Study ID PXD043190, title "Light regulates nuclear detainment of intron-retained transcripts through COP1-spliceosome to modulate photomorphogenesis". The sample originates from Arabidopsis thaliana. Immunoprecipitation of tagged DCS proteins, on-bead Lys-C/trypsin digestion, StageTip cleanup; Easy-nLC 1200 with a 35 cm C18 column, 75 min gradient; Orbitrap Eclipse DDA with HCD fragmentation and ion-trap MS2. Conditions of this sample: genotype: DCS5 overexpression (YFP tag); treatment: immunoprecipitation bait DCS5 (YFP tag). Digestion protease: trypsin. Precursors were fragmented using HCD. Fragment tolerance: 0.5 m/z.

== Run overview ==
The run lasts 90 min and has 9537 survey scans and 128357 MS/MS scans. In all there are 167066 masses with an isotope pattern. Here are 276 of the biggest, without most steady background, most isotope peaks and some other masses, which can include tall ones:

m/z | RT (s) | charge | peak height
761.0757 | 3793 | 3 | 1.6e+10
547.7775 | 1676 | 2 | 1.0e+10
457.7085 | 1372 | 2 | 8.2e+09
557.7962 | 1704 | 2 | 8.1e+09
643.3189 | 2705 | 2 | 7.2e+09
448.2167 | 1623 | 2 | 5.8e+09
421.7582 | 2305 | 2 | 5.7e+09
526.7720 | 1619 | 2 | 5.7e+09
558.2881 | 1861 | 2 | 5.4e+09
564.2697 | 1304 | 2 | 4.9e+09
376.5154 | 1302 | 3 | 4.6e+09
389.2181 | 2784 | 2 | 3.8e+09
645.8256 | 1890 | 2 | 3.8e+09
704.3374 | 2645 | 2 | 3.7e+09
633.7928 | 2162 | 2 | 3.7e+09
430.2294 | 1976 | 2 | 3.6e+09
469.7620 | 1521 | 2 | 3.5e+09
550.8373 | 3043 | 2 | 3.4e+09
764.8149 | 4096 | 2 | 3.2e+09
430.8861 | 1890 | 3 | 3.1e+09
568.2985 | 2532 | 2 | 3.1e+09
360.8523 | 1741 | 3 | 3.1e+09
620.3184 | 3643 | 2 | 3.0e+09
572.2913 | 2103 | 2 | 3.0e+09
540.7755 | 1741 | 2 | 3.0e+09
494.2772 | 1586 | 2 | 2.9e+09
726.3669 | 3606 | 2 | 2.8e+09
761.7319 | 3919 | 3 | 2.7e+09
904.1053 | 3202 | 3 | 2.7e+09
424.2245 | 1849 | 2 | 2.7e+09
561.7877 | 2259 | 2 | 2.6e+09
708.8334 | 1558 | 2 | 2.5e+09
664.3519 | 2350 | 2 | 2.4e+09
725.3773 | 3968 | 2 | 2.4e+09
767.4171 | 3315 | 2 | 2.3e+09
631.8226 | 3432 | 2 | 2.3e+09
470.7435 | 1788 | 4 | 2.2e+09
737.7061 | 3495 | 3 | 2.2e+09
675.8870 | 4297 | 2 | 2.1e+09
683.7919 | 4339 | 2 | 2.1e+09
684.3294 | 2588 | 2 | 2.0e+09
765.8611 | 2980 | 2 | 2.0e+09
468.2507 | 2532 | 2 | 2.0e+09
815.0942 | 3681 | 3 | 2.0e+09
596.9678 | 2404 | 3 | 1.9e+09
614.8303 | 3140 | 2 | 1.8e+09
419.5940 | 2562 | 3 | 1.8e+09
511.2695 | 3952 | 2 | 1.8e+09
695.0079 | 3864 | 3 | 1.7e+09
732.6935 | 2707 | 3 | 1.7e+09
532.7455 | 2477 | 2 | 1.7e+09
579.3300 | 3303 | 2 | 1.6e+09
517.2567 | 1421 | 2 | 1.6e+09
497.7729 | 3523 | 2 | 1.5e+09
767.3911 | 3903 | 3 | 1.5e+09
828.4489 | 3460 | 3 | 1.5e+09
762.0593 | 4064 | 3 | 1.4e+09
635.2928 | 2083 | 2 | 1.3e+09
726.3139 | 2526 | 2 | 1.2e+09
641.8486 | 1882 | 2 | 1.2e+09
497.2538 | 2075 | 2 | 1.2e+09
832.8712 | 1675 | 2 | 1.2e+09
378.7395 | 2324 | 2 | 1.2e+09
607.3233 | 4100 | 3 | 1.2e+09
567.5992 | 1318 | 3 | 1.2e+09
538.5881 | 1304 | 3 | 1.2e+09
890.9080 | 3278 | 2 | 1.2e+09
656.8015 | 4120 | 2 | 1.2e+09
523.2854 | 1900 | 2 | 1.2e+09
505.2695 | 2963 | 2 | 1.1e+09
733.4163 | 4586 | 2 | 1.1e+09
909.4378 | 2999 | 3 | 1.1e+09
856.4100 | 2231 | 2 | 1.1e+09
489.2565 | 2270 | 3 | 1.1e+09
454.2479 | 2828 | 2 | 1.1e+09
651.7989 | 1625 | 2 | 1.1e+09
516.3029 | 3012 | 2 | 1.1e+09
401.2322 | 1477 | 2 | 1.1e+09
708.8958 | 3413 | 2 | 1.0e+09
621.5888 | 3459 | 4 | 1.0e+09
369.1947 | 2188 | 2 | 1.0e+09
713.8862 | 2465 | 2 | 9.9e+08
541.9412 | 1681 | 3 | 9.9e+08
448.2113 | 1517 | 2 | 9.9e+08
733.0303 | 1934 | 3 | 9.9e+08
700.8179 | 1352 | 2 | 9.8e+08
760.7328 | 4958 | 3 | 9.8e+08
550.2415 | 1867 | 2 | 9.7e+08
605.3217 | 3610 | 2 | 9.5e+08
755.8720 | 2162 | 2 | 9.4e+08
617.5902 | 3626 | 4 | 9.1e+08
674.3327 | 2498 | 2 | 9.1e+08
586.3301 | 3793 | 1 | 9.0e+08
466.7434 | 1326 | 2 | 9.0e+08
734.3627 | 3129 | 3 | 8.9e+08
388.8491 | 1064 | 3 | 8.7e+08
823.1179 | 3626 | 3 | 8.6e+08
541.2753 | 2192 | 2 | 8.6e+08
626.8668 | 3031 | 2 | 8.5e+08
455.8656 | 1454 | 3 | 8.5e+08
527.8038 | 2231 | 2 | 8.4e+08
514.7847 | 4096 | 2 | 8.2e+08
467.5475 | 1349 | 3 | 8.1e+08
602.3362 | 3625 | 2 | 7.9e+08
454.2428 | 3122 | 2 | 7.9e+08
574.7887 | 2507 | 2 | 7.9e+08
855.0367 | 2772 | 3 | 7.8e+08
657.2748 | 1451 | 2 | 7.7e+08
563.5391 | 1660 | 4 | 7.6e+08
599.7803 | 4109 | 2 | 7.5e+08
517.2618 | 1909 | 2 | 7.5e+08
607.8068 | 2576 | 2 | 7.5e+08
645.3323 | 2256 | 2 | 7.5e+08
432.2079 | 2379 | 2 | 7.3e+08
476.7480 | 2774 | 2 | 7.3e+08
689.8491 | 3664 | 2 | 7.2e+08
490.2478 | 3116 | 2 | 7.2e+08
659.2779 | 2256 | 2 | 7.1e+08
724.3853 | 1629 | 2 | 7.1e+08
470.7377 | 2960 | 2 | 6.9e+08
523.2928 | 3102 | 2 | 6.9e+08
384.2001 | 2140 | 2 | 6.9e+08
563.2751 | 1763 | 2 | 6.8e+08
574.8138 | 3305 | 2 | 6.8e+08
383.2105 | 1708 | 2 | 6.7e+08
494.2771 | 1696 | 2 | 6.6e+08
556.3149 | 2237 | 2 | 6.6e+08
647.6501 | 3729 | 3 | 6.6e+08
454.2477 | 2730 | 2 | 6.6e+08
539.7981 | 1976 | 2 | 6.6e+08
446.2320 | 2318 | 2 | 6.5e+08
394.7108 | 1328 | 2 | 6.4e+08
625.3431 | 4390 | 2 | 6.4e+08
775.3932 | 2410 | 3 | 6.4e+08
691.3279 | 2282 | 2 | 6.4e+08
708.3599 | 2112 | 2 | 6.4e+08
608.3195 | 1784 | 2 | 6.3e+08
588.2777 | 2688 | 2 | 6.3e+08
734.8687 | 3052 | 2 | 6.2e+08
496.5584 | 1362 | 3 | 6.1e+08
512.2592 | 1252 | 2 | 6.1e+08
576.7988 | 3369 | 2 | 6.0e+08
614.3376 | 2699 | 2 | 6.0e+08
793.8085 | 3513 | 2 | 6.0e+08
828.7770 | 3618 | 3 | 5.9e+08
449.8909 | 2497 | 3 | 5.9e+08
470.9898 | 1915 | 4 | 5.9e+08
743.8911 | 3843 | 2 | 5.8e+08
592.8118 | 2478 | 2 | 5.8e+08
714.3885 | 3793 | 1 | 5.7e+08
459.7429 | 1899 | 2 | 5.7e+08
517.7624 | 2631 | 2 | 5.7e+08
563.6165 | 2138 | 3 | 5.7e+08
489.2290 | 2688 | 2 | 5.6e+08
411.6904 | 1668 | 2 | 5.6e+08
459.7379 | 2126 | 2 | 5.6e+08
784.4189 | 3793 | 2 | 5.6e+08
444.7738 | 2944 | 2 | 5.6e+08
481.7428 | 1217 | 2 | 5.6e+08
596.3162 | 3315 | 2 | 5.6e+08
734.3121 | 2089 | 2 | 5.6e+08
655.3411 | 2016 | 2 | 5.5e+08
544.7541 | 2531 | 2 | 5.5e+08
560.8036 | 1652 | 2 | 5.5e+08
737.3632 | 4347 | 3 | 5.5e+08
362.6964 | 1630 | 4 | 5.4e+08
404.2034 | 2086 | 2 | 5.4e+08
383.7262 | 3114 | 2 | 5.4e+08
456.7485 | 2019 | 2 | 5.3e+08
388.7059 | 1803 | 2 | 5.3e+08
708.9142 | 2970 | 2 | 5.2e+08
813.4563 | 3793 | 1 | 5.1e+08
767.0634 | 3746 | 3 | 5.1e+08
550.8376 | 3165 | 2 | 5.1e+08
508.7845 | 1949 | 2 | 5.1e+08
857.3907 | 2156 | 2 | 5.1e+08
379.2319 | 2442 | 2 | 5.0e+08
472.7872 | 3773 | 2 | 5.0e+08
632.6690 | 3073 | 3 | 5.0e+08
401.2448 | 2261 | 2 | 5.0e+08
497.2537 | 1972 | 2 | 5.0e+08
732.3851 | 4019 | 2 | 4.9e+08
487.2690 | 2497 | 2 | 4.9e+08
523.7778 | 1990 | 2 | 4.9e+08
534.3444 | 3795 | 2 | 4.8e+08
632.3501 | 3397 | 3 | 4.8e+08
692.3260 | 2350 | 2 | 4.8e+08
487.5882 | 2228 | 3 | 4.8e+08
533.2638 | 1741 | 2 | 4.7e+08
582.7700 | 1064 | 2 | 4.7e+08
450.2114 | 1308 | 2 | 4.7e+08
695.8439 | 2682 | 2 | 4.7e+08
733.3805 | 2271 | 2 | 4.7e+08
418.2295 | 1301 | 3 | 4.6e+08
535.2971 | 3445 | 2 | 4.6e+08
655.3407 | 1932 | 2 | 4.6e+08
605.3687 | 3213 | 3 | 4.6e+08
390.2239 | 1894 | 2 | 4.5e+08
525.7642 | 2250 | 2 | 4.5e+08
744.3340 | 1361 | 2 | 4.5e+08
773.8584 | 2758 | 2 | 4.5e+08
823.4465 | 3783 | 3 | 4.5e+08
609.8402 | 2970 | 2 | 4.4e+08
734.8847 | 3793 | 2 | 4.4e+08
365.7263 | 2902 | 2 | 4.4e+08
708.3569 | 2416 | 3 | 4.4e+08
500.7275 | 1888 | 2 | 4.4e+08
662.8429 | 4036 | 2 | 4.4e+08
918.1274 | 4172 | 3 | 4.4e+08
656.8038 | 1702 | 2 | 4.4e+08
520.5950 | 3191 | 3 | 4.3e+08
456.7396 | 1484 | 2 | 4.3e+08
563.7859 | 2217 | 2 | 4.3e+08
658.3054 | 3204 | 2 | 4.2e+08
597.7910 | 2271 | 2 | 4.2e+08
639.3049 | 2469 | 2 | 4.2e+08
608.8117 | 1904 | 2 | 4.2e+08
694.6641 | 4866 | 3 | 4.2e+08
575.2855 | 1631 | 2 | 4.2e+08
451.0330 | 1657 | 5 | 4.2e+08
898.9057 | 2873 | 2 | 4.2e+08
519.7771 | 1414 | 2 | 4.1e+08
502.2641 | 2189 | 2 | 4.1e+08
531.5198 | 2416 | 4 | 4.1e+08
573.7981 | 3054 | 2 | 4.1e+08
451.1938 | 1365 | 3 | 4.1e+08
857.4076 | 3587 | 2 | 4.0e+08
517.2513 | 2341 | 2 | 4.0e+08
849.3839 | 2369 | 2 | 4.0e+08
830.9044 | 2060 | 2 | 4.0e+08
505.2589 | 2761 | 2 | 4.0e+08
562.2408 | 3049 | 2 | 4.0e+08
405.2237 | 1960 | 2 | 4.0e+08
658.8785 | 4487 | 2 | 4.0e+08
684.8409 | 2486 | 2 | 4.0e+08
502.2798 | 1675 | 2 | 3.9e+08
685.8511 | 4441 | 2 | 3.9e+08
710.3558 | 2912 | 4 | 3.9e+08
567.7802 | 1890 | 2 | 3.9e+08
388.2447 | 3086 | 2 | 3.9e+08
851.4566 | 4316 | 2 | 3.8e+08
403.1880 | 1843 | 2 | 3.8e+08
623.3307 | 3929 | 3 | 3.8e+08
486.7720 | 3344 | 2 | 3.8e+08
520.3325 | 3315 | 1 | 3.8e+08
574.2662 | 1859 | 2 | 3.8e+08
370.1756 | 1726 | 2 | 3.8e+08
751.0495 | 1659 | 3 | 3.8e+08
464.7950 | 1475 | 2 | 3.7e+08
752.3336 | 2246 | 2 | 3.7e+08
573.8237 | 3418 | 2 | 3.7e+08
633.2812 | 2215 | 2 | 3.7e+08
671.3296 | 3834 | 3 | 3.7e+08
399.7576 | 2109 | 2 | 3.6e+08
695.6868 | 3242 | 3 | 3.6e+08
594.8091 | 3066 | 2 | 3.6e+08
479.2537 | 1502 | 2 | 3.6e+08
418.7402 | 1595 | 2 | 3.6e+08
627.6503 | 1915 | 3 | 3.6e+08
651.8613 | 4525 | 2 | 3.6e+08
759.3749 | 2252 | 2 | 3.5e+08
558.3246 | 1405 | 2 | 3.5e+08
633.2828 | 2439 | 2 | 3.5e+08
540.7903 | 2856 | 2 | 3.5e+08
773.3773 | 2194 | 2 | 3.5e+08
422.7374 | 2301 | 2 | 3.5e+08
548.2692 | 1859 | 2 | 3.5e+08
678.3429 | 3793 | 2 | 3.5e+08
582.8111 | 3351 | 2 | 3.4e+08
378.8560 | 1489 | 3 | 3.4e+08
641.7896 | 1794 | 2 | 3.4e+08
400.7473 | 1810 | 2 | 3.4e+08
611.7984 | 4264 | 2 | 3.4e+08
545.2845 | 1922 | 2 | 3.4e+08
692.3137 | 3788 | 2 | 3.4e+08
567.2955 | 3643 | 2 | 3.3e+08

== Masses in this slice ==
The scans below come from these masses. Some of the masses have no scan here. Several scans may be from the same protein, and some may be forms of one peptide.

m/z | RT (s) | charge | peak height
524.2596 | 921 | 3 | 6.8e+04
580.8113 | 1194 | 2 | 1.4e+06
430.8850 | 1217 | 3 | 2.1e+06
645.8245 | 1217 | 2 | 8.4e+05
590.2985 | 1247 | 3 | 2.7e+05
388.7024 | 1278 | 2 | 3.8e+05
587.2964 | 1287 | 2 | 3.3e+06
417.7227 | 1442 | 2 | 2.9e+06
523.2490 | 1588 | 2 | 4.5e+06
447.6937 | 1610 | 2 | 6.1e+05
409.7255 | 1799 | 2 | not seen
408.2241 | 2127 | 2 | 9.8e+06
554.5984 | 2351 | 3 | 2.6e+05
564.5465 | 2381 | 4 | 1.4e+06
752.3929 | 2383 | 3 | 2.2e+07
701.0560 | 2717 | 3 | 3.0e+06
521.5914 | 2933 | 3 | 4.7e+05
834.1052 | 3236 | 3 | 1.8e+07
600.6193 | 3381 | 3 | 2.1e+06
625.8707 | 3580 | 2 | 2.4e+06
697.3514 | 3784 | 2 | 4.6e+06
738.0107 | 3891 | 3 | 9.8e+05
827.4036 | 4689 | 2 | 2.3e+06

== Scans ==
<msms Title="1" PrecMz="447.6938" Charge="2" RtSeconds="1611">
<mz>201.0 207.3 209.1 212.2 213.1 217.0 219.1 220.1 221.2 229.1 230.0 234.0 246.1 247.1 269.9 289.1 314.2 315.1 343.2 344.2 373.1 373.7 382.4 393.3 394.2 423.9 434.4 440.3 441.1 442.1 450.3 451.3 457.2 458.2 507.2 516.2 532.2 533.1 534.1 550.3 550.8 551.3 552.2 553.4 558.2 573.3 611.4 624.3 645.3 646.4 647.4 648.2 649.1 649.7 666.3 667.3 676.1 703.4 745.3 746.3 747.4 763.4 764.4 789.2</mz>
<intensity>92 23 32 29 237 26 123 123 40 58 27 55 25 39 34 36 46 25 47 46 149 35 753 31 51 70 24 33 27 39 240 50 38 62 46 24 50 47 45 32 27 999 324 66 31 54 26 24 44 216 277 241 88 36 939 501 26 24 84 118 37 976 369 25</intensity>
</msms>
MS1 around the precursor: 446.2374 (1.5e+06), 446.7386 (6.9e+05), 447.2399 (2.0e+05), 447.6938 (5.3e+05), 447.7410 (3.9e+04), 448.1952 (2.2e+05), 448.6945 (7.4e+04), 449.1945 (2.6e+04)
Ion assignments:
393.3 → y3
450.3 → y4
551.3 → y5
666.3 → y6
763.4 → y7
382.4 → y7^2
229.1 → b2
289.1 → y2-NH3
745.3 → y7-H2O
746.3 → y7-NH3
201.0 → a2
451.3 → y4 M+1
552.2 → y5 M+1
667.3 → y6 M+1
747.4 → y7-NH3 M+1
764.4 → y7 M+1
Top candidate: MPDTGSMR - 99%

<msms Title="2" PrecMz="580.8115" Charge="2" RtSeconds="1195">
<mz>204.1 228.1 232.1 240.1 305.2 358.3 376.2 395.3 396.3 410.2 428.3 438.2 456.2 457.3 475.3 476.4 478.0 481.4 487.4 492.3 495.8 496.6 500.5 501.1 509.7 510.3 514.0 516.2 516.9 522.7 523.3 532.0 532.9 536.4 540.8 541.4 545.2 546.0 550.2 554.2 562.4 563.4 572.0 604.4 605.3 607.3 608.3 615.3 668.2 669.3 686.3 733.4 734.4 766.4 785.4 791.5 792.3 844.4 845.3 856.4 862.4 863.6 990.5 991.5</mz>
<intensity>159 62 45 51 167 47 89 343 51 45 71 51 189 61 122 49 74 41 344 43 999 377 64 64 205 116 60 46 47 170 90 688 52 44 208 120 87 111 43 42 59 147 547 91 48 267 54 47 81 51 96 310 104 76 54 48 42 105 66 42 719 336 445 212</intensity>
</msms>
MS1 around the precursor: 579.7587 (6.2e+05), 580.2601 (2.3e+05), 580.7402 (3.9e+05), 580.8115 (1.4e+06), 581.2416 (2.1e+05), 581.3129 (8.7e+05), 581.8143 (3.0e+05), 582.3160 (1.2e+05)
Ion assignments:
204.1 → y2
305.2 → y3
376.2 → y4
475.3 → y5
604.4 → y6
733.4 → y7
862.4 → y8
990.5 → y9
495.8 → y9^2
545.2 → y10^2
428.3 → b4
686.3 → b6
785.4 → b7
856.4 → b8
844.4 → y8-H2O
410.2 → b4-H2O
668.2 → b6-H2O
572.0 → precursor-H2O^2
476.4 → y5 M+1
605.3 → y6 M+1
734.4 → y7 M+1
863.6 → y8 M+1
991.5 → y9 M+1
Top candidate: AVKEEEVATGK - 99%

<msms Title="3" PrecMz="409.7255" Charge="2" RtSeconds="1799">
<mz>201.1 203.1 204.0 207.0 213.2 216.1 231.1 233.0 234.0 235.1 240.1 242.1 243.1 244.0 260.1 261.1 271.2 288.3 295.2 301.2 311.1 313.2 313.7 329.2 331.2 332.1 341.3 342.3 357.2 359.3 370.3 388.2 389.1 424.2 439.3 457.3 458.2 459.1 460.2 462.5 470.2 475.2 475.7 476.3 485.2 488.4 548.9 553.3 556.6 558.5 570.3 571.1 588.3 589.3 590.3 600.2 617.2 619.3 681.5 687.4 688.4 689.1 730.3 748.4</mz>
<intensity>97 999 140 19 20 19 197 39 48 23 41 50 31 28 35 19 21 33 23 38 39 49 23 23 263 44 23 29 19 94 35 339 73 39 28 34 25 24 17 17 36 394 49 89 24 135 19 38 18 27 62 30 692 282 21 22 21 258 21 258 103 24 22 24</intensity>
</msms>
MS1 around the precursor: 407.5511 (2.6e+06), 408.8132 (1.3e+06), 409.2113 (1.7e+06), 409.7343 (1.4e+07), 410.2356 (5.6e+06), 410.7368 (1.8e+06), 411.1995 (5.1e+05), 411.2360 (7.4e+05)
Ion assignments:
234.0 → y2
331.2 → y3
388.2 → y4
475.2 → y5
588.3 → y6
687.4 → y7
231.1 → b2
488.4 → b5
313.2 → y3-H2O
370.3 → y4-H2O
457.3 → y5-H2O
570.3 → y6-H2O
470.2 → b5-H2O
203.1 → a2
389.1 → y4 M+1
571.1 → y6-H2O M+1
589.3 → y6 M+1
688.4 → y7 M+1
Top candidate: MVLSGPSK - 99%

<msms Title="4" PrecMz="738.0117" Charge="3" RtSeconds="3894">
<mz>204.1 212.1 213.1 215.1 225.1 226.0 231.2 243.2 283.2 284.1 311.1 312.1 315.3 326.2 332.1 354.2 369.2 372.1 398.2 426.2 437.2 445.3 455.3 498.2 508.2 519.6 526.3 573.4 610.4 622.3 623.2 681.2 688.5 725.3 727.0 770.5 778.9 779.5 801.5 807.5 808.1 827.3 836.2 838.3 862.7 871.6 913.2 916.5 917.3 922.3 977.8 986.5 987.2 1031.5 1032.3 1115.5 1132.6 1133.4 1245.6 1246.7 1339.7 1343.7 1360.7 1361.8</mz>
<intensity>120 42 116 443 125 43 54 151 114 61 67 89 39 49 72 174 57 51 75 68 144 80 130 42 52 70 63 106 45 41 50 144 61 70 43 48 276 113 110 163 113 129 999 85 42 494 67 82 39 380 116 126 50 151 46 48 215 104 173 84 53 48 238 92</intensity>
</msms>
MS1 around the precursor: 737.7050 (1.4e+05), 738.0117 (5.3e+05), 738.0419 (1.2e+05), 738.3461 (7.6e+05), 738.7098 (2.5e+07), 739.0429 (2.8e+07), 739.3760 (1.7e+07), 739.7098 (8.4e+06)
Ion assignments:
332.1 → y3
778.9 → y14^2
827.3 → y15^2
445.3 → b4
871.6 → b8
1245.6 → b11
243.2 → y2-H2O
212.1 → b2-H2O
213.1 → b2-NH3
725.3 → b7-NH3
1246.7 → b11 M+1
Top candidate: DNTNLPSERSMTQNGYAAIE with an M+1 precursor - 70%

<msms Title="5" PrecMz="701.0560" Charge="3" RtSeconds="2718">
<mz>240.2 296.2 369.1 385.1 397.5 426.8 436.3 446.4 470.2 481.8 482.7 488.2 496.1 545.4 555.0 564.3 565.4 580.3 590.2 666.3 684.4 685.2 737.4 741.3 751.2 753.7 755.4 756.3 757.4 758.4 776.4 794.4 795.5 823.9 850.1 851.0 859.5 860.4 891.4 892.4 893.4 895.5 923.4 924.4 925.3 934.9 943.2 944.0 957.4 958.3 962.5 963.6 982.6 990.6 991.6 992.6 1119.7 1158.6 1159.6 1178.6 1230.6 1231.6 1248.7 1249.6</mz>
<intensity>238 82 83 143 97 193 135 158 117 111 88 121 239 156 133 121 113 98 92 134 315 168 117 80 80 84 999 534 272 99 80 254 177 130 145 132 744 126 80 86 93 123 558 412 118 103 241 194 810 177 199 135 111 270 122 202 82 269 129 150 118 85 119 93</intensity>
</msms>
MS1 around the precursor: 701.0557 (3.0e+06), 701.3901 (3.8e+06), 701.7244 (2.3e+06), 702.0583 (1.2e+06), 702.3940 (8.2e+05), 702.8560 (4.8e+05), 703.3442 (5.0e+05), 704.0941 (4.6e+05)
Ion assignments:
385.1 → y4
982.6 → y10
1178.6 → y12
590.2 → y12^2
488.2 → b4
684.4 → b6
755.4 → b7
426.8 → b8^2
923.4 → b9
1119.7 → b11
1248.7 → b12
823.9 → b16^2
957.4 → b19^2
240.2 → b2-H2O
470.2 → b4-H2O
737.4 → b7-H2O
895.5 → a9
666.3 → b6-H2O or b13-H2O^2
685.2 → b6 M+1
756.3 → b7 M+1
924.4 → b9 M+1
Top candidate: KEETPVAPAPVETKPAAPVVA - 99%

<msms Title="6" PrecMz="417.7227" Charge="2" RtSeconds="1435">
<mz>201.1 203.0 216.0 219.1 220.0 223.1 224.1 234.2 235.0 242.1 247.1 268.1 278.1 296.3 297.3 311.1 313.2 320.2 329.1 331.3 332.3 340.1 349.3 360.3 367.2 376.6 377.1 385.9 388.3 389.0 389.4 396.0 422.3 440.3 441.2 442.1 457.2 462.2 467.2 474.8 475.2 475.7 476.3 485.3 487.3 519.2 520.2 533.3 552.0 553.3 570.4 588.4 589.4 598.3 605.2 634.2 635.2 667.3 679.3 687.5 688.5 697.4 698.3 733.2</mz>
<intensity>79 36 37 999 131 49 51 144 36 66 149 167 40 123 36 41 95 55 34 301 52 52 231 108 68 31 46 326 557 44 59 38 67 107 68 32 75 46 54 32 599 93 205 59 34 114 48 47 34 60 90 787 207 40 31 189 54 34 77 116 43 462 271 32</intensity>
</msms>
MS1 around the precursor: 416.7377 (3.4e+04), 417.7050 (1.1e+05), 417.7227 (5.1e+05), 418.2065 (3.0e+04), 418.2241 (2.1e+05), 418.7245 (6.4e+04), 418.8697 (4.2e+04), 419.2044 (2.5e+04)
Against scan 3, this peptide measures about 15.99 Da heavier. The peaks in common include scan 3's y2, y3, y4, y5, y6 and y7. Moved by the same mass: that scan's b2 to 247.1.
Ion assignments:
234.2 → y2
331.3 → y3
388.3 → y4
475.2 → y5
588.4 → y6
687.5 → y7
247.1 → b2
360.3 → b3
313.2 → y3-H2O
457.2 → y5-H2O
570.4 → y6-H2O
219.1 → a2
589.4 → y6 M+1
Top candidate: M(+15.99)VLSGPSK - 99%

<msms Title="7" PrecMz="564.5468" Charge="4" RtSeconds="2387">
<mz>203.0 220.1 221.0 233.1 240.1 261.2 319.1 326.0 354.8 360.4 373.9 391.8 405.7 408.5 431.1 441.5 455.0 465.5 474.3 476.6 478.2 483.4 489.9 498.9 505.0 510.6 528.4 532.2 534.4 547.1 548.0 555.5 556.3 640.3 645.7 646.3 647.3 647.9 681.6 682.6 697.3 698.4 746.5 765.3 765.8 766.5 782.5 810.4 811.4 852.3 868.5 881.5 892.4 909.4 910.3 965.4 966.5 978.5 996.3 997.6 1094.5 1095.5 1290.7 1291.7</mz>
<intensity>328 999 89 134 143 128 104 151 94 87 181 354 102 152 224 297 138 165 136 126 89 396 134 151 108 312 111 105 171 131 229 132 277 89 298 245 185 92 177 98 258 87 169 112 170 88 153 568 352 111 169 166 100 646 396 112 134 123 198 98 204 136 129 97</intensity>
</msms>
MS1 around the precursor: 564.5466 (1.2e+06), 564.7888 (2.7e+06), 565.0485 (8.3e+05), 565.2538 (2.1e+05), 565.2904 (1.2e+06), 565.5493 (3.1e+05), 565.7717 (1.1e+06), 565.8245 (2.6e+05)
Ion assignments:
203.0 → y3^2
534.4 → y4
892.4 → y7
1094.5 → y9
548.0 → y9^2
1290.7 → y11
645.7 → y11^2
431.1 → y11^3
681.6 → y12^2
765.8 → y14^2
510.6 → y14^3
965.4 → b10
483.4 → b10^2
474.3 → b10-H2O^2
1095.5 → y9 M+1
1291.7 → y11 M+1
Top candidate: VVPVETTPAAPVTTETKEEEK - 90%

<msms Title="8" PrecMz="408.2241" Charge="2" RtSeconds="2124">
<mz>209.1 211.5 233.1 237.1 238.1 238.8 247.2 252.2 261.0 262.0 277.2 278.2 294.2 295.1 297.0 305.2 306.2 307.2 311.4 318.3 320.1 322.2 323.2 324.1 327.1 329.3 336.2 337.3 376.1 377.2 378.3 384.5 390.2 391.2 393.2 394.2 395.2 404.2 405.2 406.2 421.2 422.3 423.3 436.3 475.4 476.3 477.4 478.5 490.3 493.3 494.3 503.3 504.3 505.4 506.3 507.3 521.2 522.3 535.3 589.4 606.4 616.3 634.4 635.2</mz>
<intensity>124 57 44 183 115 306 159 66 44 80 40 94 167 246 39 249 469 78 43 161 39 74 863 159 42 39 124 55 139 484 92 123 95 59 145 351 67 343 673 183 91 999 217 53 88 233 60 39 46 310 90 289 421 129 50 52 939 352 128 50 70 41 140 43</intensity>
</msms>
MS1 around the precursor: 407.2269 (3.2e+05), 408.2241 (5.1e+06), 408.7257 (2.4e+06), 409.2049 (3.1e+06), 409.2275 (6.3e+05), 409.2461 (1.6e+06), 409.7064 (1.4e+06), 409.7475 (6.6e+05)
Ion assignments:
394.2 → y3
493.3 → y4
323.2 → b3
422.3 → b4
521.2 → b5
634.4 → b6
277.2 → y2-H2O
305.2 → b3-H2O
404.2 → b4-H2O
503.3 → b5-H2O
504.3 → b5-NH3
616.3 → b6-H2O
295.1 → y2 or a3
395.2 → y3 M+1
423.3 → b4 M+1
494.3 → y4 M+1
505.4 → b5-NH3 M+1
522.3 → b5 M+1
635.2 → b6 M+1
Top candidate: QGHVVIY - 95%

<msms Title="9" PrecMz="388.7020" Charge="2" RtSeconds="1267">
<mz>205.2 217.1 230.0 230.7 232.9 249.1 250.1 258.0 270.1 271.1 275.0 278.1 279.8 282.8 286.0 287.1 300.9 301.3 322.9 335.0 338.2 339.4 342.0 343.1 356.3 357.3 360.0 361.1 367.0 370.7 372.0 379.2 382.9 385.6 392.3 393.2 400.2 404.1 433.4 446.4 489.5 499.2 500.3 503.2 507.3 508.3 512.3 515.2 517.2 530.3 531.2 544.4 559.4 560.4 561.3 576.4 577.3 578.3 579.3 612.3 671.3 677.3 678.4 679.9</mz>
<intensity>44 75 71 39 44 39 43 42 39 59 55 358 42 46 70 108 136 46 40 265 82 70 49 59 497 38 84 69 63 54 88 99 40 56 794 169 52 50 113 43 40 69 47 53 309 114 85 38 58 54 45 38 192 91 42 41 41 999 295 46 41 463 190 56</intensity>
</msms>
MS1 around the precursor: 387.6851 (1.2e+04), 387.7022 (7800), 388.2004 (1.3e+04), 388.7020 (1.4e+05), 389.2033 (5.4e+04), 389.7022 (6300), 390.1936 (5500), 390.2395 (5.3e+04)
Ion assignments:
278.1 → y2
335.0 → y3
392.3 → y4
507.3 → y5
578.3 → y6
677.3 → y7
270.1 → b3
499.2 → b6
612.3 → b7-H2O
393.2 → y4 M+1
508.3 → y5 M+1
579.3 → y6 M+1
678.4 → y7 M+1
Top candidate: VVADGGMK - 95%

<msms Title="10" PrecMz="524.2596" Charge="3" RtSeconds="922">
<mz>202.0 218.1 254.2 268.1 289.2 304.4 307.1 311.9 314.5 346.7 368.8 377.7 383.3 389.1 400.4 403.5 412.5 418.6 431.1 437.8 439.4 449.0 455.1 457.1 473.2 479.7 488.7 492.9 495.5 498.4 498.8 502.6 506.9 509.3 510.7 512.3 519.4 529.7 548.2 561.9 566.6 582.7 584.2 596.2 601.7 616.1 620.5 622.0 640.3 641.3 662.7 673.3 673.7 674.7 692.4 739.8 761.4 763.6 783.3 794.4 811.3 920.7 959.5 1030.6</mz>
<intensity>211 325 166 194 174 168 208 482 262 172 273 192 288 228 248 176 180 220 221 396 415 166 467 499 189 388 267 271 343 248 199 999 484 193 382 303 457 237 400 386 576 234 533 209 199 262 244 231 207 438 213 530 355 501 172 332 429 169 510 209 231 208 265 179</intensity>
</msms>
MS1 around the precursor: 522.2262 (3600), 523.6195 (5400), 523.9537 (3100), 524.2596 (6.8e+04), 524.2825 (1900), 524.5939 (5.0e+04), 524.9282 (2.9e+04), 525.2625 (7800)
Ion assignments:
218.1 → y2
289.2 → y3
502.6 → y5
673.3 → y7
254.2 → b2
439.4 → b4
640.3 → b6
377.7 → b7^2
811.3 → b8
509.3 → b5-NH3
498.4 → a5
Top candidate: RPANSNNGSGNNVAAK - 99%

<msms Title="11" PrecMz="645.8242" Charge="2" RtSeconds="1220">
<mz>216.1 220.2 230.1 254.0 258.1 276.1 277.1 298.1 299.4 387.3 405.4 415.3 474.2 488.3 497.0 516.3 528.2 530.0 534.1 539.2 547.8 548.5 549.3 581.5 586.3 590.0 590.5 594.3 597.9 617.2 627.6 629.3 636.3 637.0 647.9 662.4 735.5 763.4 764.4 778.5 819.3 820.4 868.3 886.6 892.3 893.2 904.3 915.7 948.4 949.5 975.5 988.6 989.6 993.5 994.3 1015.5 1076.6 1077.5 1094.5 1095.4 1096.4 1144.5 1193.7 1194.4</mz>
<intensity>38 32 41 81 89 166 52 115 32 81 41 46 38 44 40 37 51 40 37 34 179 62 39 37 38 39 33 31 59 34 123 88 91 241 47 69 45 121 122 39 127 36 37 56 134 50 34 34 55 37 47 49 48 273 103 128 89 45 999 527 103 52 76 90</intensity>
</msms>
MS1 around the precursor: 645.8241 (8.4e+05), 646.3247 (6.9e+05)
Relative to scan 7, the neutral mass is about 964.52 Da lighter. Shared peaks include that scan's y4, y7, y9 and y9^2.
Ion assignments:
276.1 → y2
534.1 → y4
662.4 → y5
763.4 → y6
892.3 → y7
993.5 → y8
1094.5 → y9
547.8 → y9^2
1193.7 → y10
298.1 → b3
528.2 → b5
629.3 → b6
886.6 → b8
1015.5 → b9
1144.5 → b10
258.1 → y2-H2O
516.3 → y4-H2O
975.5 → y8-H2O
1076.6 → y9-H2O
637.0 → precursor-H2O^2
893.2 → y7 M+1
1095.4 → y9 M+1
Top candidate: PVTTETKEEEK - 99%

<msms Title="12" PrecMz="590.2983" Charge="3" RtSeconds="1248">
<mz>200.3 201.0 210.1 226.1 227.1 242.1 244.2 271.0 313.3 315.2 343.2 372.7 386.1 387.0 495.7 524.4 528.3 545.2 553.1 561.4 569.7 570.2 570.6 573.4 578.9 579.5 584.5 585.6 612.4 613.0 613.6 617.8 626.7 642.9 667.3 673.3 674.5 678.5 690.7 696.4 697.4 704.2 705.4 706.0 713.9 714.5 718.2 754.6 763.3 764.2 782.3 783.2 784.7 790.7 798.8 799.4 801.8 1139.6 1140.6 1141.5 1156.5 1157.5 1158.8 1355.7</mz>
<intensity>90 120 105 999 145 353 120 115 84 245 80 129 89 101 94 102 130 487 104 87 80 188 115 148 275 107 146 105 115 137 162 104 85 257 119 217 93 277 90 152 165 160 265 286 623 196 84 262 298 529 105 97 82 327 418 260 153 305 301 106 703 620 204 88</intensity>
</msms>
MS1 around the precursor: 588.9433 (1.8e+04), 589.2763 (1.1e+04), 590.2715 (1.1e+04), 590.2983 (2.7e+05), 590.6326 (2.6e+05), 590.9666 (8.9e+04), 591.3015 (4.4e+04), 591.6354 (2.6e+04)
Ion assignments:
545.2 → y5
673.3 → y6
1156.5 → y10
578.9 → y10^2
642.9 → y11^2
1355.7 → y12
678.5 → y12^2
713.9 → y13^2
763.3 → y14^2
798.8 → y15^2
244.2 → b3
343.2 → b4
613.0 → b12^2
718.2 → b14^2
569.7 → y10-H2O^2
226.1 → b3-H2O
315.2 → a4
584.5 → precursor-H2O^3
1157.5 → y10 M+1
Top candidate: ATAVAAKPEEQKPNSNN - 99%

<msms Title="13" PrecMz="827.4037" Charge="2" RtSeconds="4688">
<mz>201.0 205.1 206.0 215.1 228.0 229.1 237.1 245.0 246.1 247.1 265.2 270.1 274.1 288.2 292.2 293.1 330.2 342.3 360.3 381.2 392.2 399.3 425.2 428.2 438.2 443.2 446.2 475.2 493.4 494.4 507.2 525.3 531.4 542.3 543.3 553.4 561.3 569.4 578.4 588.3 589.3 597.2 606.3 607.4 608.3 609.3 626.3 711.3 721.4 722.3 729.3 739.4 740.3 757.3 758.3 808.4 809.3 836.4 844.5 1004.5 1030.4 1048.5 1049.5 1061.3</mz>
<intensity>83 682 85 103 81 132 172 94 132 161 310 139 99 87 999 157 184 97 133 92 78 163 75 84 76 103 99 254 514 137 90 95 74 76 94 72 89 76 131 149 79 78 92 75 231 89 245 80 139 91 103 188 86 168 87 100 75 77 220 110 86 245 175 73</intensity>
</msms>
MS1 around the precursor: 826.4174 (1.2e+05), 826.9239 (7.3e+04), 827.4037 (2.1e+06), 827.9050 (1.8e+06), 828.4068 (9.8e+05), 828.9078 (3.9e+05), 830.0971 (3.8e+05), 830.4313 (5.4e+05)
Ion assignments:
205.1 → y1
292.2 → y2
1048.5 → y10
265.2 → b2
493.4 → b4
606.3 → b5
1004.5 → b9
274.1 → y2-H2O
247.1 → b2-H2O
360.3 → b3-H2O
475.2 → b4-H2O
588.3 → b5-H2O
237.1 → a2
578.4 → a5
494.4 → b4 M+1
1049.5 → y10 M+1
Top candidate: YTIDLPATEGSTLSW - 99%

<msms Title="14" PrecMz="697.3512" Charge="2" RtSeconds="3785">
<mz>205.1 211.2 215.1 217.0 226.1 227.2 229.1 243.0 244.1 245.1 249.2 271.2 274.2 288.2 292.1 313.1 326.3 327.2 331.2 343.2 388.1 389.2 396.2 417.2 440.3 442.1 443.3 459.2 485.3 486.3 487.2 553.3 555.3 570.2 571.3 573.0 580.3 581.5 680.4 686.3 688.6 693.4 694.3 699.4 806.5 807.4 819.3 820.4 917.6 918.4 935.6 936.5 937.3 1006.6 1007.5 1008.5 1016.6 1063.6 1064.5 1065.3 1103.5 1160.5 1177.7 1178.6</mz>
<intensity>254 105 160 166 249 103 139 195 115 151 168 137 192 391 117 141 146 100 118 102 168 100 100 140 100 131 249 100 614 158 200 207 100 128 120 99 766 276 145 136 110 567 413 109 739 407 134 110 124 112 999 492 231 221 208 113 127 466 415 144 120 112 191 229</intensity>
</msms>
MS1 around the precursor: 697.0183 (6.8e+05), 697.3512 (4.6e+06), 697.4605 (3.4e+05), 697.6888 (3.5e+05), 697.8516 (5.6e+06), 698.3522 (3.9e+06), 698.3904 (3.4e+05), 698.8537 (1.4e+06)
Ion assignments:
288.2 → y2
417.2 → y3
580.3 → y4
693.4 → y5
806.5 → y6
935.6 → y7
1006.6 → y8
1063.6 → y9
1177.7 → y10
217.0 → b2
331.2 → b3
388.1 → b4
459.2 → b5
271.2 → y2-NH3
313.1 → b3-H2O
442.1 → b5-NH3
570.2 → b6-H2O
688.6 → precursor-H2O^2
581.5 → y4 M+1
807.4 → y6 M+1
936.5 → y7 M+1
Top candidate: DTNGAELLYEIR - 99%

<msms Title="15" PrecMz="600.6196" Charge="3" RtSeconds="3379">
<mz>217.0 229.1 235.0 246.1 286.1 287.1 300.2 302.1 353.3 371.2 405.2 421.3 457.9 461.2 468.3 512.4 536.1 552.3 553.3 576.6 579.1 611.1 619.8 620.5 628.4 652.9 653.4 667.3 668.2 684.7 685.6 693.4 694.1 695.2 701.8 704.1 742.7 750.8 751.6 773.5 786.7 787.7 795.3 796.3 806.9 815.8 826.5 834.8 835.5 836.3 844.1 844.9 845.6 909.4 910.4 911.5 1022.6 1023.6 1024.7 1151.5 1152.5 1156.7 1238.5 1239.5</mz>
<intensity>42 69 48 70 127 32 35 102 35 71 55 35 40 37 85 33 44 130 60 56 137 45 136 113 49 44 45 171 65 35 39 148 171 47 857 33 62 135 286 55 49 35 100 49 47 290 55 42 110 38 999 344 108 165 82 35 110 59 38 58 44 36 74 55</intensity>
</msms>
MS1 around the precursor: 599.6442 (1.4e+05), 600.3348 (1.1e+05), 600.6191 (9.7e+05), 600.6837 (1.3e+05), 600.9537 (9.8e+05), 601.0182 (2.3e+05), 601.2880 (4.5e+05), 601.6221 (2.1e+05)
Ion assignments:
405.2 → y3
552.3 → y4
667.3 → y5
795.3 → y6
909.4 → y7
1022.6 → y8
1151.5 → y9
1238.5 → y10
619.8 → y10^2
693.4 → y11^2
750.8 → y12^2
815.8 → y13^2
844.1 → y14^2
300.2 → b3
286.1 → y2-H2O
553.3 → y4 M+1
668.2 → y5 M+1
796.3 → y6 M+1
910.4 → y7 M+1
1023.6 → y8 M+1
1152.5 → y9 M+1
1239.5 → y10 M+1
Top candidate: LGEDFSELNKDFTER - 99%

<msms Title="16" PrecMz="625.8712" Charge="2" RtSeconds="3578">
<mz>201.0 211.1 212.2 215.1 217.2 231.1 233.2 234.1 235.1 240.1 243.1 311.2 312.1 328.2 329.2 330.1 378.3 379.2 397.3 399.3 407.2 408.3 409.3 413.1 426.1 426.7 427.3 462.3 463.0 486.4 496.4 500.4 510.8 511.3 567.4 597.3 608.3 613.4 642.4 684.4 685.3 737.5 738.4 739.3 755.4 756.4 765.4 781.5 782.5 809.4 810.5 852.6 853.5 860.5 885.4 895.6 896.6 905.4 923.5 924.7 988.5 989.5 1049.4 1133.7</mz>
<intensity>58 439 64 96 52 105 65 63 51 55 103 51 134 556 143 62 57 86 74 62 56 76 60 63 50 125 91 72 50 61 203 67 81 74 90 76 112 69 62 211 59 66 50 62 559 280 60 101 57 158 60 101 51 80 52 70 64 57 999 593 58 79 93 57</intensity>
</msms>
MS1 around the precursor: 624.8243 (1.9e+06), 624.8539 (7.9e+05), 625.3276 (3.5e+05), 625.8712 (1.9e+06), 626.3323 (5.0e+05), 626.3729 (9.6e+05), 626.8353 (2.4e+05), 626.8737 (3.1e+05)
Ion assignments:
231.1 → y2
328.2 → y3
399.3 → y4
496.4 → y5
567.4 → y6
500.4 → b4
613.4 → b5
684.4 → b6
755.4 → b7
852.6 → b8
426.7 → b8^2
923.5 → b9
510.8 → b10^2
1133.7 → b11
240.1 → b2-H2O
737.5 → b7-H2O
895.6 → a9
685.3 → b6 M+1
756.4 → b7 M+1
853.5 → b8 M+1
Top candidate: KEEILAAPAPIV - 99%

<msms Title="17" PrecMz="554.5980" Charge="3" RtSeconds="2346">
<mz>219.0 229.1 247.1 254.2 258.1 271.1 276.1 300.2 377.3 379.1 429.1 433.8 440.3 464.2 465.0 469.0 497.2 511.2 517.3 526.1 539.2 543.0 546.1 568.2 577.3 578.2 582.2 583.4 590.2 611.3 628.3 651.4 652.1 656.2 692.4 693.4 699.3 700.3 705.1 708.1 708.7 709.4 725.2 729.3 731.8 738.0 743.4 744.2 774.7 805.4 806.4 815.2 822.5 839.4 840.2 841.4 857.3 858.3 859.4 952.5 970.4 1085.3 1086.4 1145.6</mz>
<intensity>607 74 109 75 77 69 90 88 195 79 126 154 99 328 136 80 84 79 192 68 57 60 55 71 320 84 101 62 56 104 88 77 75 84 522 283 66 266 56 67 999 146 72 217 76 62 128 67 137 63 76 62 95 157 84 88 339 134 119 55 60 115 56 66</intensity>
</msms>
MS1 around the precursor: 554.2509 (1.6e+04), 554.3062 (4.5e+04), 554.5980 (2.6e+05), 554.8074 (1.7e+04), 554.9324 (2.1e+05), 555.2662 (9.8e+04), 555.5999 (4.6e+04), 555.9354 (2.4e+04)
Ion assignments:
276.1 → y2
377.3 → y3
464.2 → y4
577.3 → y5
692.4 → y6
805.4 → y7
1145.6 → y10
651.4 → y11^2
708.7 → y12^2
247.1 → b2
517.3 → b4
743.4 → b6
857.3 → b7
429.1 → b7^2
970.4 → b8
1085.3 → b9
258.1 → y2-H2O
229.1 → b2-H2O
839.4 → b7-H2O
952.5 → b8-H2O
219.0 → a2
465.0 → y4 M+1
578.2 → y5 M+1
693.4 → y6 M+1
744.2 → b6 M+1
840.2 → b7-H2O M+1
858.3 → b7 M+1
1086.4 → b9 M+1
Top candidate: DMNRPENLDLSTEK - 99%

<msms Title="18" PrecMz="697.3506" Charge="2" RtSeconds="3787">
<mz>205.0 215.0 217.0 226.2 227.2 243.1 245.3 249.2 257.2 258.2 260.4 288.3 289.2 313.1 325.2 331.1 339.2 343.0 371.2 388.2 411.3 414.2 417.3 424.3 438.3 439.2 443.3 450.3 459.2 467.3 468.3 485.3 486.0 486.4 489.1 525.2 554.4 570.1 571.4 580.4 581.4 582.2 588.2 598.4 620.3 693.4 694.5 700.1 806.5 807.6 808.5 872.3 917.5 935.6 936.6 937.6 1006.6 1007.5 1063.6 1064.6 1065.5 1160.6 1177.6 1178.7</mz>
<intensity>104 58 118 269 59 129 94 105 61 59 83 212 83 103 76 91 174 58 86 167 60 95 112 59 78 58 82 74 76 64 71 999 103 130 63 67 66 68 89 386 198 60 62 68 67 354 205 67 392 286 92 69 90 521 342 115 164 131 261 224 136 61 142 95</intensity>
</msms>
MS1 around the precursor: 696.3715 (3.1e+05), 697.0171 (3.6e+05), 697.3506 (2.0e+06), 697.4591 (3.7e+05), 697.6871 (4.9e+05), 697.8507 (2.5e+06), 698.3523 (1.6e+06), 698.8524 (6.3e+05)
The same precursor as scan 14 and at about the same time. The peaks in common include scan 14's y3, y4, y5, y6, y7, y8, y9 and y10.
Ion assignments:
288.3 → y2
417.3 → y3
580.4 → y4
693.4 → y5
806.5 → y6
935.6 → y7
468.3 → y7^2
1006.6 → y8
1063.6 → y9
1177.6 → y10
217.0 → b2
331.1 → b3
388.2 → b4
459.2 → b5
588.2 → b6
1160.6 → y10-NH3
313.1 → b3-H2O
371.2 → b4-NH3
581.4 → y4 M+1
694.5 → y5 M+1
936.6 → y7 M+1
1007.5 → y8 M+1
1064.6 → y9 M+1
1178.7 → y10 M+1
Top candidate: DTNGAELLYEIR - 99%

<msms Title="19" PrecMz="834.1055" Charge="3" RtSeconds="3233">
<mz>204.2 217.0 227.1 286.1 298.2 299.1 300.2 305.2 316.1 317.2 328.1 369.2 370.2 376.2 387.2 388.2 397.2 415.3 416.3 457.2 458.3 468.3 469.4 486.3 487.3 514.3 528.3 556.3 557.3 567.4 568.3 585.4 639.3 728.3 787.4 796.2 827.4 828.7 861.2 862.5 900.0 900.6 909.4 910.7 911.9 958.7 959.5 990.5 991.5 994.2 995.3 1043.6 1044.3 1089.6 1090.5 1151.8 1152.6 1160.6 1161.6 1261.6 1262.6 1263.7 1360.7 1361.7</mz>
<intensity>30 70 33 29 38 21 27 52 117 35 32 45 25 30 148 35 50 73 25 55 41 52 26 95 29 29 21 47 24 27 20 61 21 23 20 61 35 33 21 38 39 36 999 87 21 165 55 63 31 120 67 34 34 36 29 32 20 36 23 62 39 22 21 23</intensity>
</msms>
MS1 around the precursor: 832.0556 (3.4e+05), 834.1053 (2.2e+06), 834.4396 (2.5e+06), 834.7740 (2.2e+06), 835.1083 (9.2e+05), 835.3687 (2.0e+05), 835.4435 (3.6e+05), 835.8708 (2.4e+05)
Compared with scan 2, the neutral mass is about 1339.69 Da heavier. Recurring here: that scan's y2, y3, y4, y8 and y9.
Ion assignments:
204.2 → y2
305.2 → y3
376.2 → y4
862.5 → y8
990.5 → y9
1089.6 → y10
1160.6 → y11
1261.6 → y12
1360.7 → y13
909.4 → y17^2
958.7 → y18^2
994.2 → y19^2
1043.6 → y20^2
1151.8 → y22^2
286.1 → b3
415.3 → b4
514.3 → b5
585.4 → b6
397.2 → b4-H2O
567.4 → b6-H2O
387.2 → a4
486.3 → a5
416.3 → b4 M+1
991.5 → y9 M+1
1090.5 → y10 M+1
1161.6 → y11 M+1
1262.6 → y12 M+1
Top candidate: VVSEVAVPETEVTAVKEEEVATGK - 99%

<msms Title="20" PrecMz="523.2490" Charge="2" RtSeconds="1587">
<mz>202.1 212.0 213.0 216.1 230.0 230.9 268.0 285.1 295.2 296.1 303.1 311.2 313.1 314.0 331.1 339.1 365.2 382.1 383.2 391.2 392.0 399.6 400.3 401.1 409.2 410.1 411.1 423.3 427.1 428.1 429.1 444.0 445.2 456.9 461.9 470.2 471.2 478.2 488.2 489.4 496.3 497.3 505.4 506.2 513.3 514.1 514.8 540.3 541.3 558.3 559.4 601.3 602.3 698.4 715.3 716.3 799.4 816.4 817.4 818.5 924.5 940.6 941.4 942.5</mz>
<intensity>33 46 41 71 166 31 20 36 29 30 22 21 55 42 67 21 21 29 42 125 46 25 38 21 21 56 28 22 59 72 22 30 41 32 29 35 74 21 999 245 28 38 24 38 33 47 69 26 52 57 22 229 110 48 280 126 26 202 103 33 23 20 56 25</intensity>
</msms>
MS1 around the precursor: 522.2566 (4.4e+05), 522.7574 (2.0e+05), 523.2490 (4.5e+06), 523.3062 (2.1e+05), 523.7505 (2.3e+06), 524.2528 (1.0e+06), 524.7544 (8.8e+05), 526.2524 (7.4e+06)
Ion assignments:
391.2 → y3
488.2 → y4
601.3 → y5
715.3 → y6
816.4 → y7
230.0 → b2
331.1 → b3
445.2 → b4
558.3 → b5
470.2 → y4-H2O
471.2 → y4-NH3
799.4 → y7-NH3
212.0 → b2-H2O
313.1 → b3-H2O
427.1 → b4-H2O
428.1 → b4-NH3
540.3 → b5-H2O
541.3 → b5-NH3
202.1 → a2
303.1 → a3
392.0 → y3 M+1
429.1 → b4-NH3 M+1
489.4 → y4 M+1
559.4 → b5 M+1
602.3 → y5 M+1
716.3 → y6 M+1
817.4 → y7 M+1
Top candidate: DNTNLPSER - 99%

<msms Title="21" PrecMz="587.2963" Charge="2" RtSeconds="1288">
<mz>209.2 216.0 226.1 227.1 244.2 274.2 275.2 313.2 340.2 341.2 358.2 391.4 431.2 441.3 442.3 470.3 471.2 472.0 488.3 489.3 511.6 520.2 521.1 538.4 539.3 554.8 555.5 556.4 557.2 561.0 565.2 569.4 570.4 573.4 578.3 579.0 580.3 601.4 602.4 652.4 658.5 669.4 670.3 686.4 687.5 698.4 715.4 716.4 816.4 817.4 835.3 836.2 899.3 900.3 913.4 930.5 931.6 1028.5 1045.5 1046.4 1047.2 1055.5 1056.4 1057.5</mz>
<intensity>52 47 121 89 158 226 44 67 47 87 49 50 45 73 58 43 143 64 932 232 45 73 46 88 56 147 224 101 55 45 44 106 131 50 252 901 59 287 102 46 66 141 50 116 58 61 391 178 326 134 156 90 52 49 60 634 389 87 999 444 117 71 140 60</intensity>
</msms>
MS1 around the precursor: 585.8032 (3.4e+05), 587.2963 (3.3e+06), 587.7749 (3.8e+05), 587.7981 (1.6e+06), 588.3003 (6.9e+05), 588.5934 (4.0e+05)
Compared with scan 20, the neutral mass is about 128.09 Da heavier. The peaks in common include that scan's y3, y4, y5, y6 and y7. Moved by the same mass: that scan's b2 to 358.2 (b3 here), b4 to 573.4 (b5 here), b5 to 686.4 (b6 here).
Ion assignments:
391.4 → y3
488.3 → y4
601.4 → y5
715.4 → y6
816.4 → y7
930.5 → y8
1045.5 → y9
244.2 → b2
358.2 → b3
573.4 → b5
686.4 → b6
470.3 → y4-H2O
471.2 → y4-NH3
698.4 → y6-NH3
913.4 → y8-NH3
1028.5 → y9-NH3
226.1 → b2-H2O
340.2 → b3-H2O
341.2 → b3-NH3
441.3 → b4-H2O
669.4 → b6-NH3
431.2 → a4
578.3 → precursor-H2O^2
489.3 → y4 M+1
602.4 → y5 M+1
670.3 → b6-NH3 M+1
687.5 → b6 M+1
716.4 → y6 M+1
817.4 → y7 M+1
931.6 → y8 M+1
1046.4 → y9 M+1
Top candidate: KDNTNLPSER - 99%

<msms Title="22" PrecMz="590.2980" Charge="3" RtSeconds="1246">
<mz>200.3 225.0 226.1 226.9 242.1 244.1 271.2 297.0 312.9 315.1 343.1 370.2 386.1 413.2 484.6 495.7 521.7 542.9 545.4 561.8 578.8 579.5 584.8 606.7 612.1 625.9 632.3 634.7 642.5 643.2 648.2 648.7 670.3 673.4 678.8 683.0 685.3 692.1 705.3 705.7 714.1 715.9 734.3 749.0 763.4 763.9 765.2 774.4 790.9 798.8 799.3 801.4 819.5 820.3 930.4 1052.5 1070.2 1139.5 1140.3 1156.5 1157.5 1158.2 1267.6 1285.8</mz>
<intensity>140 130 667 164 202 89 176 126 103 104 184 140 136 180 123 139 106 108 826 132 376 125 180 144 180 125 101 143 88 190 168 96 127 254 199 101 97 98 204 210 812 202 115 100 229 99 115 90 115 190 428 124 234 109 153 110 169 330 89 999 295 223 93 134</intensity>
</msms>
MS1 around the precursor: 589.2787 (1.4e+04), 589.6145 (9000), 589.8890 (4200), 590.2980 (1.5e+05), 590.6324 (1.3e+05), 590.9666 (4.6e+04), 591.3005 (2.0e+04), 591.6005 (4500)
The same precursor as scan 12 and at about the same time. Recurring here: scan 12's y5, y6, y10, y10^2, y11^2, y12^2, y13^2 and y14^2.
Ion assignments:
545.4 → y5
673.4 → y6
801.4 → y7
930.4 → y8
1156.5 → y10
578.8 → y10^2
643.2 → y11^2
678.8 → y12^2
714.1 → y13^2
763.4 → y14^2
799.3 → y15^2
244.1 → b3
343.1 → b4
226.1 → b3-H2O
1157.5 → y10 M+1
Top candidate: ATAVAAKPEEQKPNSNN - 99%

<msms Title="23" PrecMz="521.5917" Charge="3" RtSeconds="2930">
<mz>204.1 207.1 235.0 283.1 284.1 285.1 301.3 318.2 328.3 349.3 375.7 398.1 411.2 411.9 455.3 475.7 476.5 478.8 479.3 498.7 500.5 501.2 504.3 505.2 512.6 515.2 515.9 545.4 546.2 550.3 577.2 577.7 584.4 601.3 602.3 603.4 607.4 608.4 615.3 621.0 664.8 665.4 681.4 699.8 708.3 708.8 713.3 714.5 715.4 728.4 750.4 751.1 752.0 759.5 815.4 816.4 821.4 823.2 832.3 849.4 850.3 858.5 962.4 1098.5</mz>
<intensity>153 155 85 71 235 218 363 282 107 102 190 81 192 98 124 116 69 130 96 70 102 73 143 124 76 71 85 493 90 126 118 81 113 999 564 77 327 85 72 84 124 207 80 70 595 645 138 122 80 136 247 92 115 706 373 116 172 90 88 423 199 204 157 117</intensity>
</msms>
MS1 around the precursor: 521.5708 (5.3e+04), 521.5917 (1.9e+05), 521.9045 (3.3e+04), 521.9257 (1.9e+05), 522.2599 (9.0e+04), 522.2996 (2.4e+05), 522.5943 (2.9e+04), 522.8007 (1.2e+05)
Ion assignments:
204.1 → y2
318.2 → y3
504.3 → y4
601.3 → y5
301.3 → y5^2
1098.5 → y9
550.3 → y9^2
607.4 → y10^2
664.8 → y11^2
708.3 → y12^2
235.0 → b2
750.4 → b6
375.7 → b6^2
849.4 → b7
962.4 → b8
207.1 → a2
515.9 → precursor-H2O^3
850.3 → b7 M+1
Top candidate: FSDDREVLPWNGK - 99%

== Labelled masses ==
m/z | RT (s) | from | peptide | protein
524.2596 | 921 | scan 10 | RPANSNNGSGNNVAAK | hypothetical protein (A0A7G2EF98)
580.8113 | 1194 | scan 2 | AVKEEEVATGK | PATL2
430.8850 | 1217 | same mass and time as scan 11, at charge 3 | PVTTETKEEEK | PATL2
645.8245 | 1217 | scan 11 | PVTTETKEEEK | PATL2
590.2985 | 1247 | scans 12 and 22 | ATAVAAKPEEQKPNSNN | WDL4
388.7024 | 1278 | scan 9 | VVADGGMK | RAF1.1
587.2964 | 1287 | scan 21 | KDNTNLPSER | CLPP3
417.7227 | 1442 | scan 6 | M(+15.99)VLSGPSK | PATL2
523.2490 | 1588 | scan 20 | DNTNLPSER | CLPP3
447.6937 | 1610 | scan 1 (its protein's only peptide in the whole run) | MPDTGSMR | MSSP2 (rests on one peptide)
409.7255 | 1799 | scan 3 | MVLSGPSK | PATL2
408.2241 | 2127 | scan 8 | QGHVVIY | PATL2
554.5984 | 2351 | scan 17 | DMNRPENLDLSTEK | WDL4
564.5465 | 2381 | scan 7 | VVPVETTPAAPVTTETKEEEK | PATL2
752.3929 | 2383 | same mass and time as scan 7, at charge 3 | VVPVETTPAAPVTTETKEEEK | PATL2
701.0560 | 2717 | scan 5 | KEETPVAPAPVETKPAAPVVA | PATL2
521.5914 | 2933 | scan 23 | FSDDREVLPWNGK | RAF1.1
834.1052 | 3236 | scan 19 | VVSEVAVPETEVTAVKEEEVATGK | PATL2
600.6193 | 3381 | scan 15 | LGEDFSELNKDFTER | hypothetical protein (A0A7G2EF98)
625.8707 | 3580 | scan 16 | KEEILAAPAPIV | PATL2
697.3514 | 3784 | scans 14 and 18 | DTNGAELLYEIR | RAF1.1
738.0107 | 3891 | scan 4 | DNTNLPSERSMTQNGYAAIE with an M+1 precursor (uncertain) | CLPP3, if the peptide is right
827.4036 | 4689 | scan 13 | YTIDLPATEGSTLSW | PATL2

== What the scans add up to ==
- Scans 2, 3, 5, 6, 7, 8, 11, 13, 16 and 19: 9 peptides of Patellin-2 (PATL2, Q56ZI2). These scans cover residues 49-72, 171-182, 187-207, 230-250, 423-429, 543-550 and 594-608 of its 683 residues.
- Scans 9, 14, 18 and 23: 3 peptides of Rubisco accumulation factor 1.1, chloroplastic (RAF1.1, Q9LKR8). These scans cover residues 146-157, 349-361 and 386-393 of its 434 residues.
- Scans 10 and 15: 2 peptides of hypothetical protein (AT9943_LOCUS8433, A0A7G2EF98). These scans cover residues 378-392 and 489-504 of its 1652 residues.
- Scans 12, 17 and 22: 2 peptides of Protein WVD2-like 4 (WDL4, Q9SJ62). These scans cover residues 26-39 and 400-416 of its 432 residues.
- Scans 20 and 21: 2 peptides of ATP-dependent Clp protease proteolytic subunit 3, chloroplastic (CLPP3, Q9SXJ6). These scans cover residues 289-298 of its 309 residues. Scan 4 may belong here too.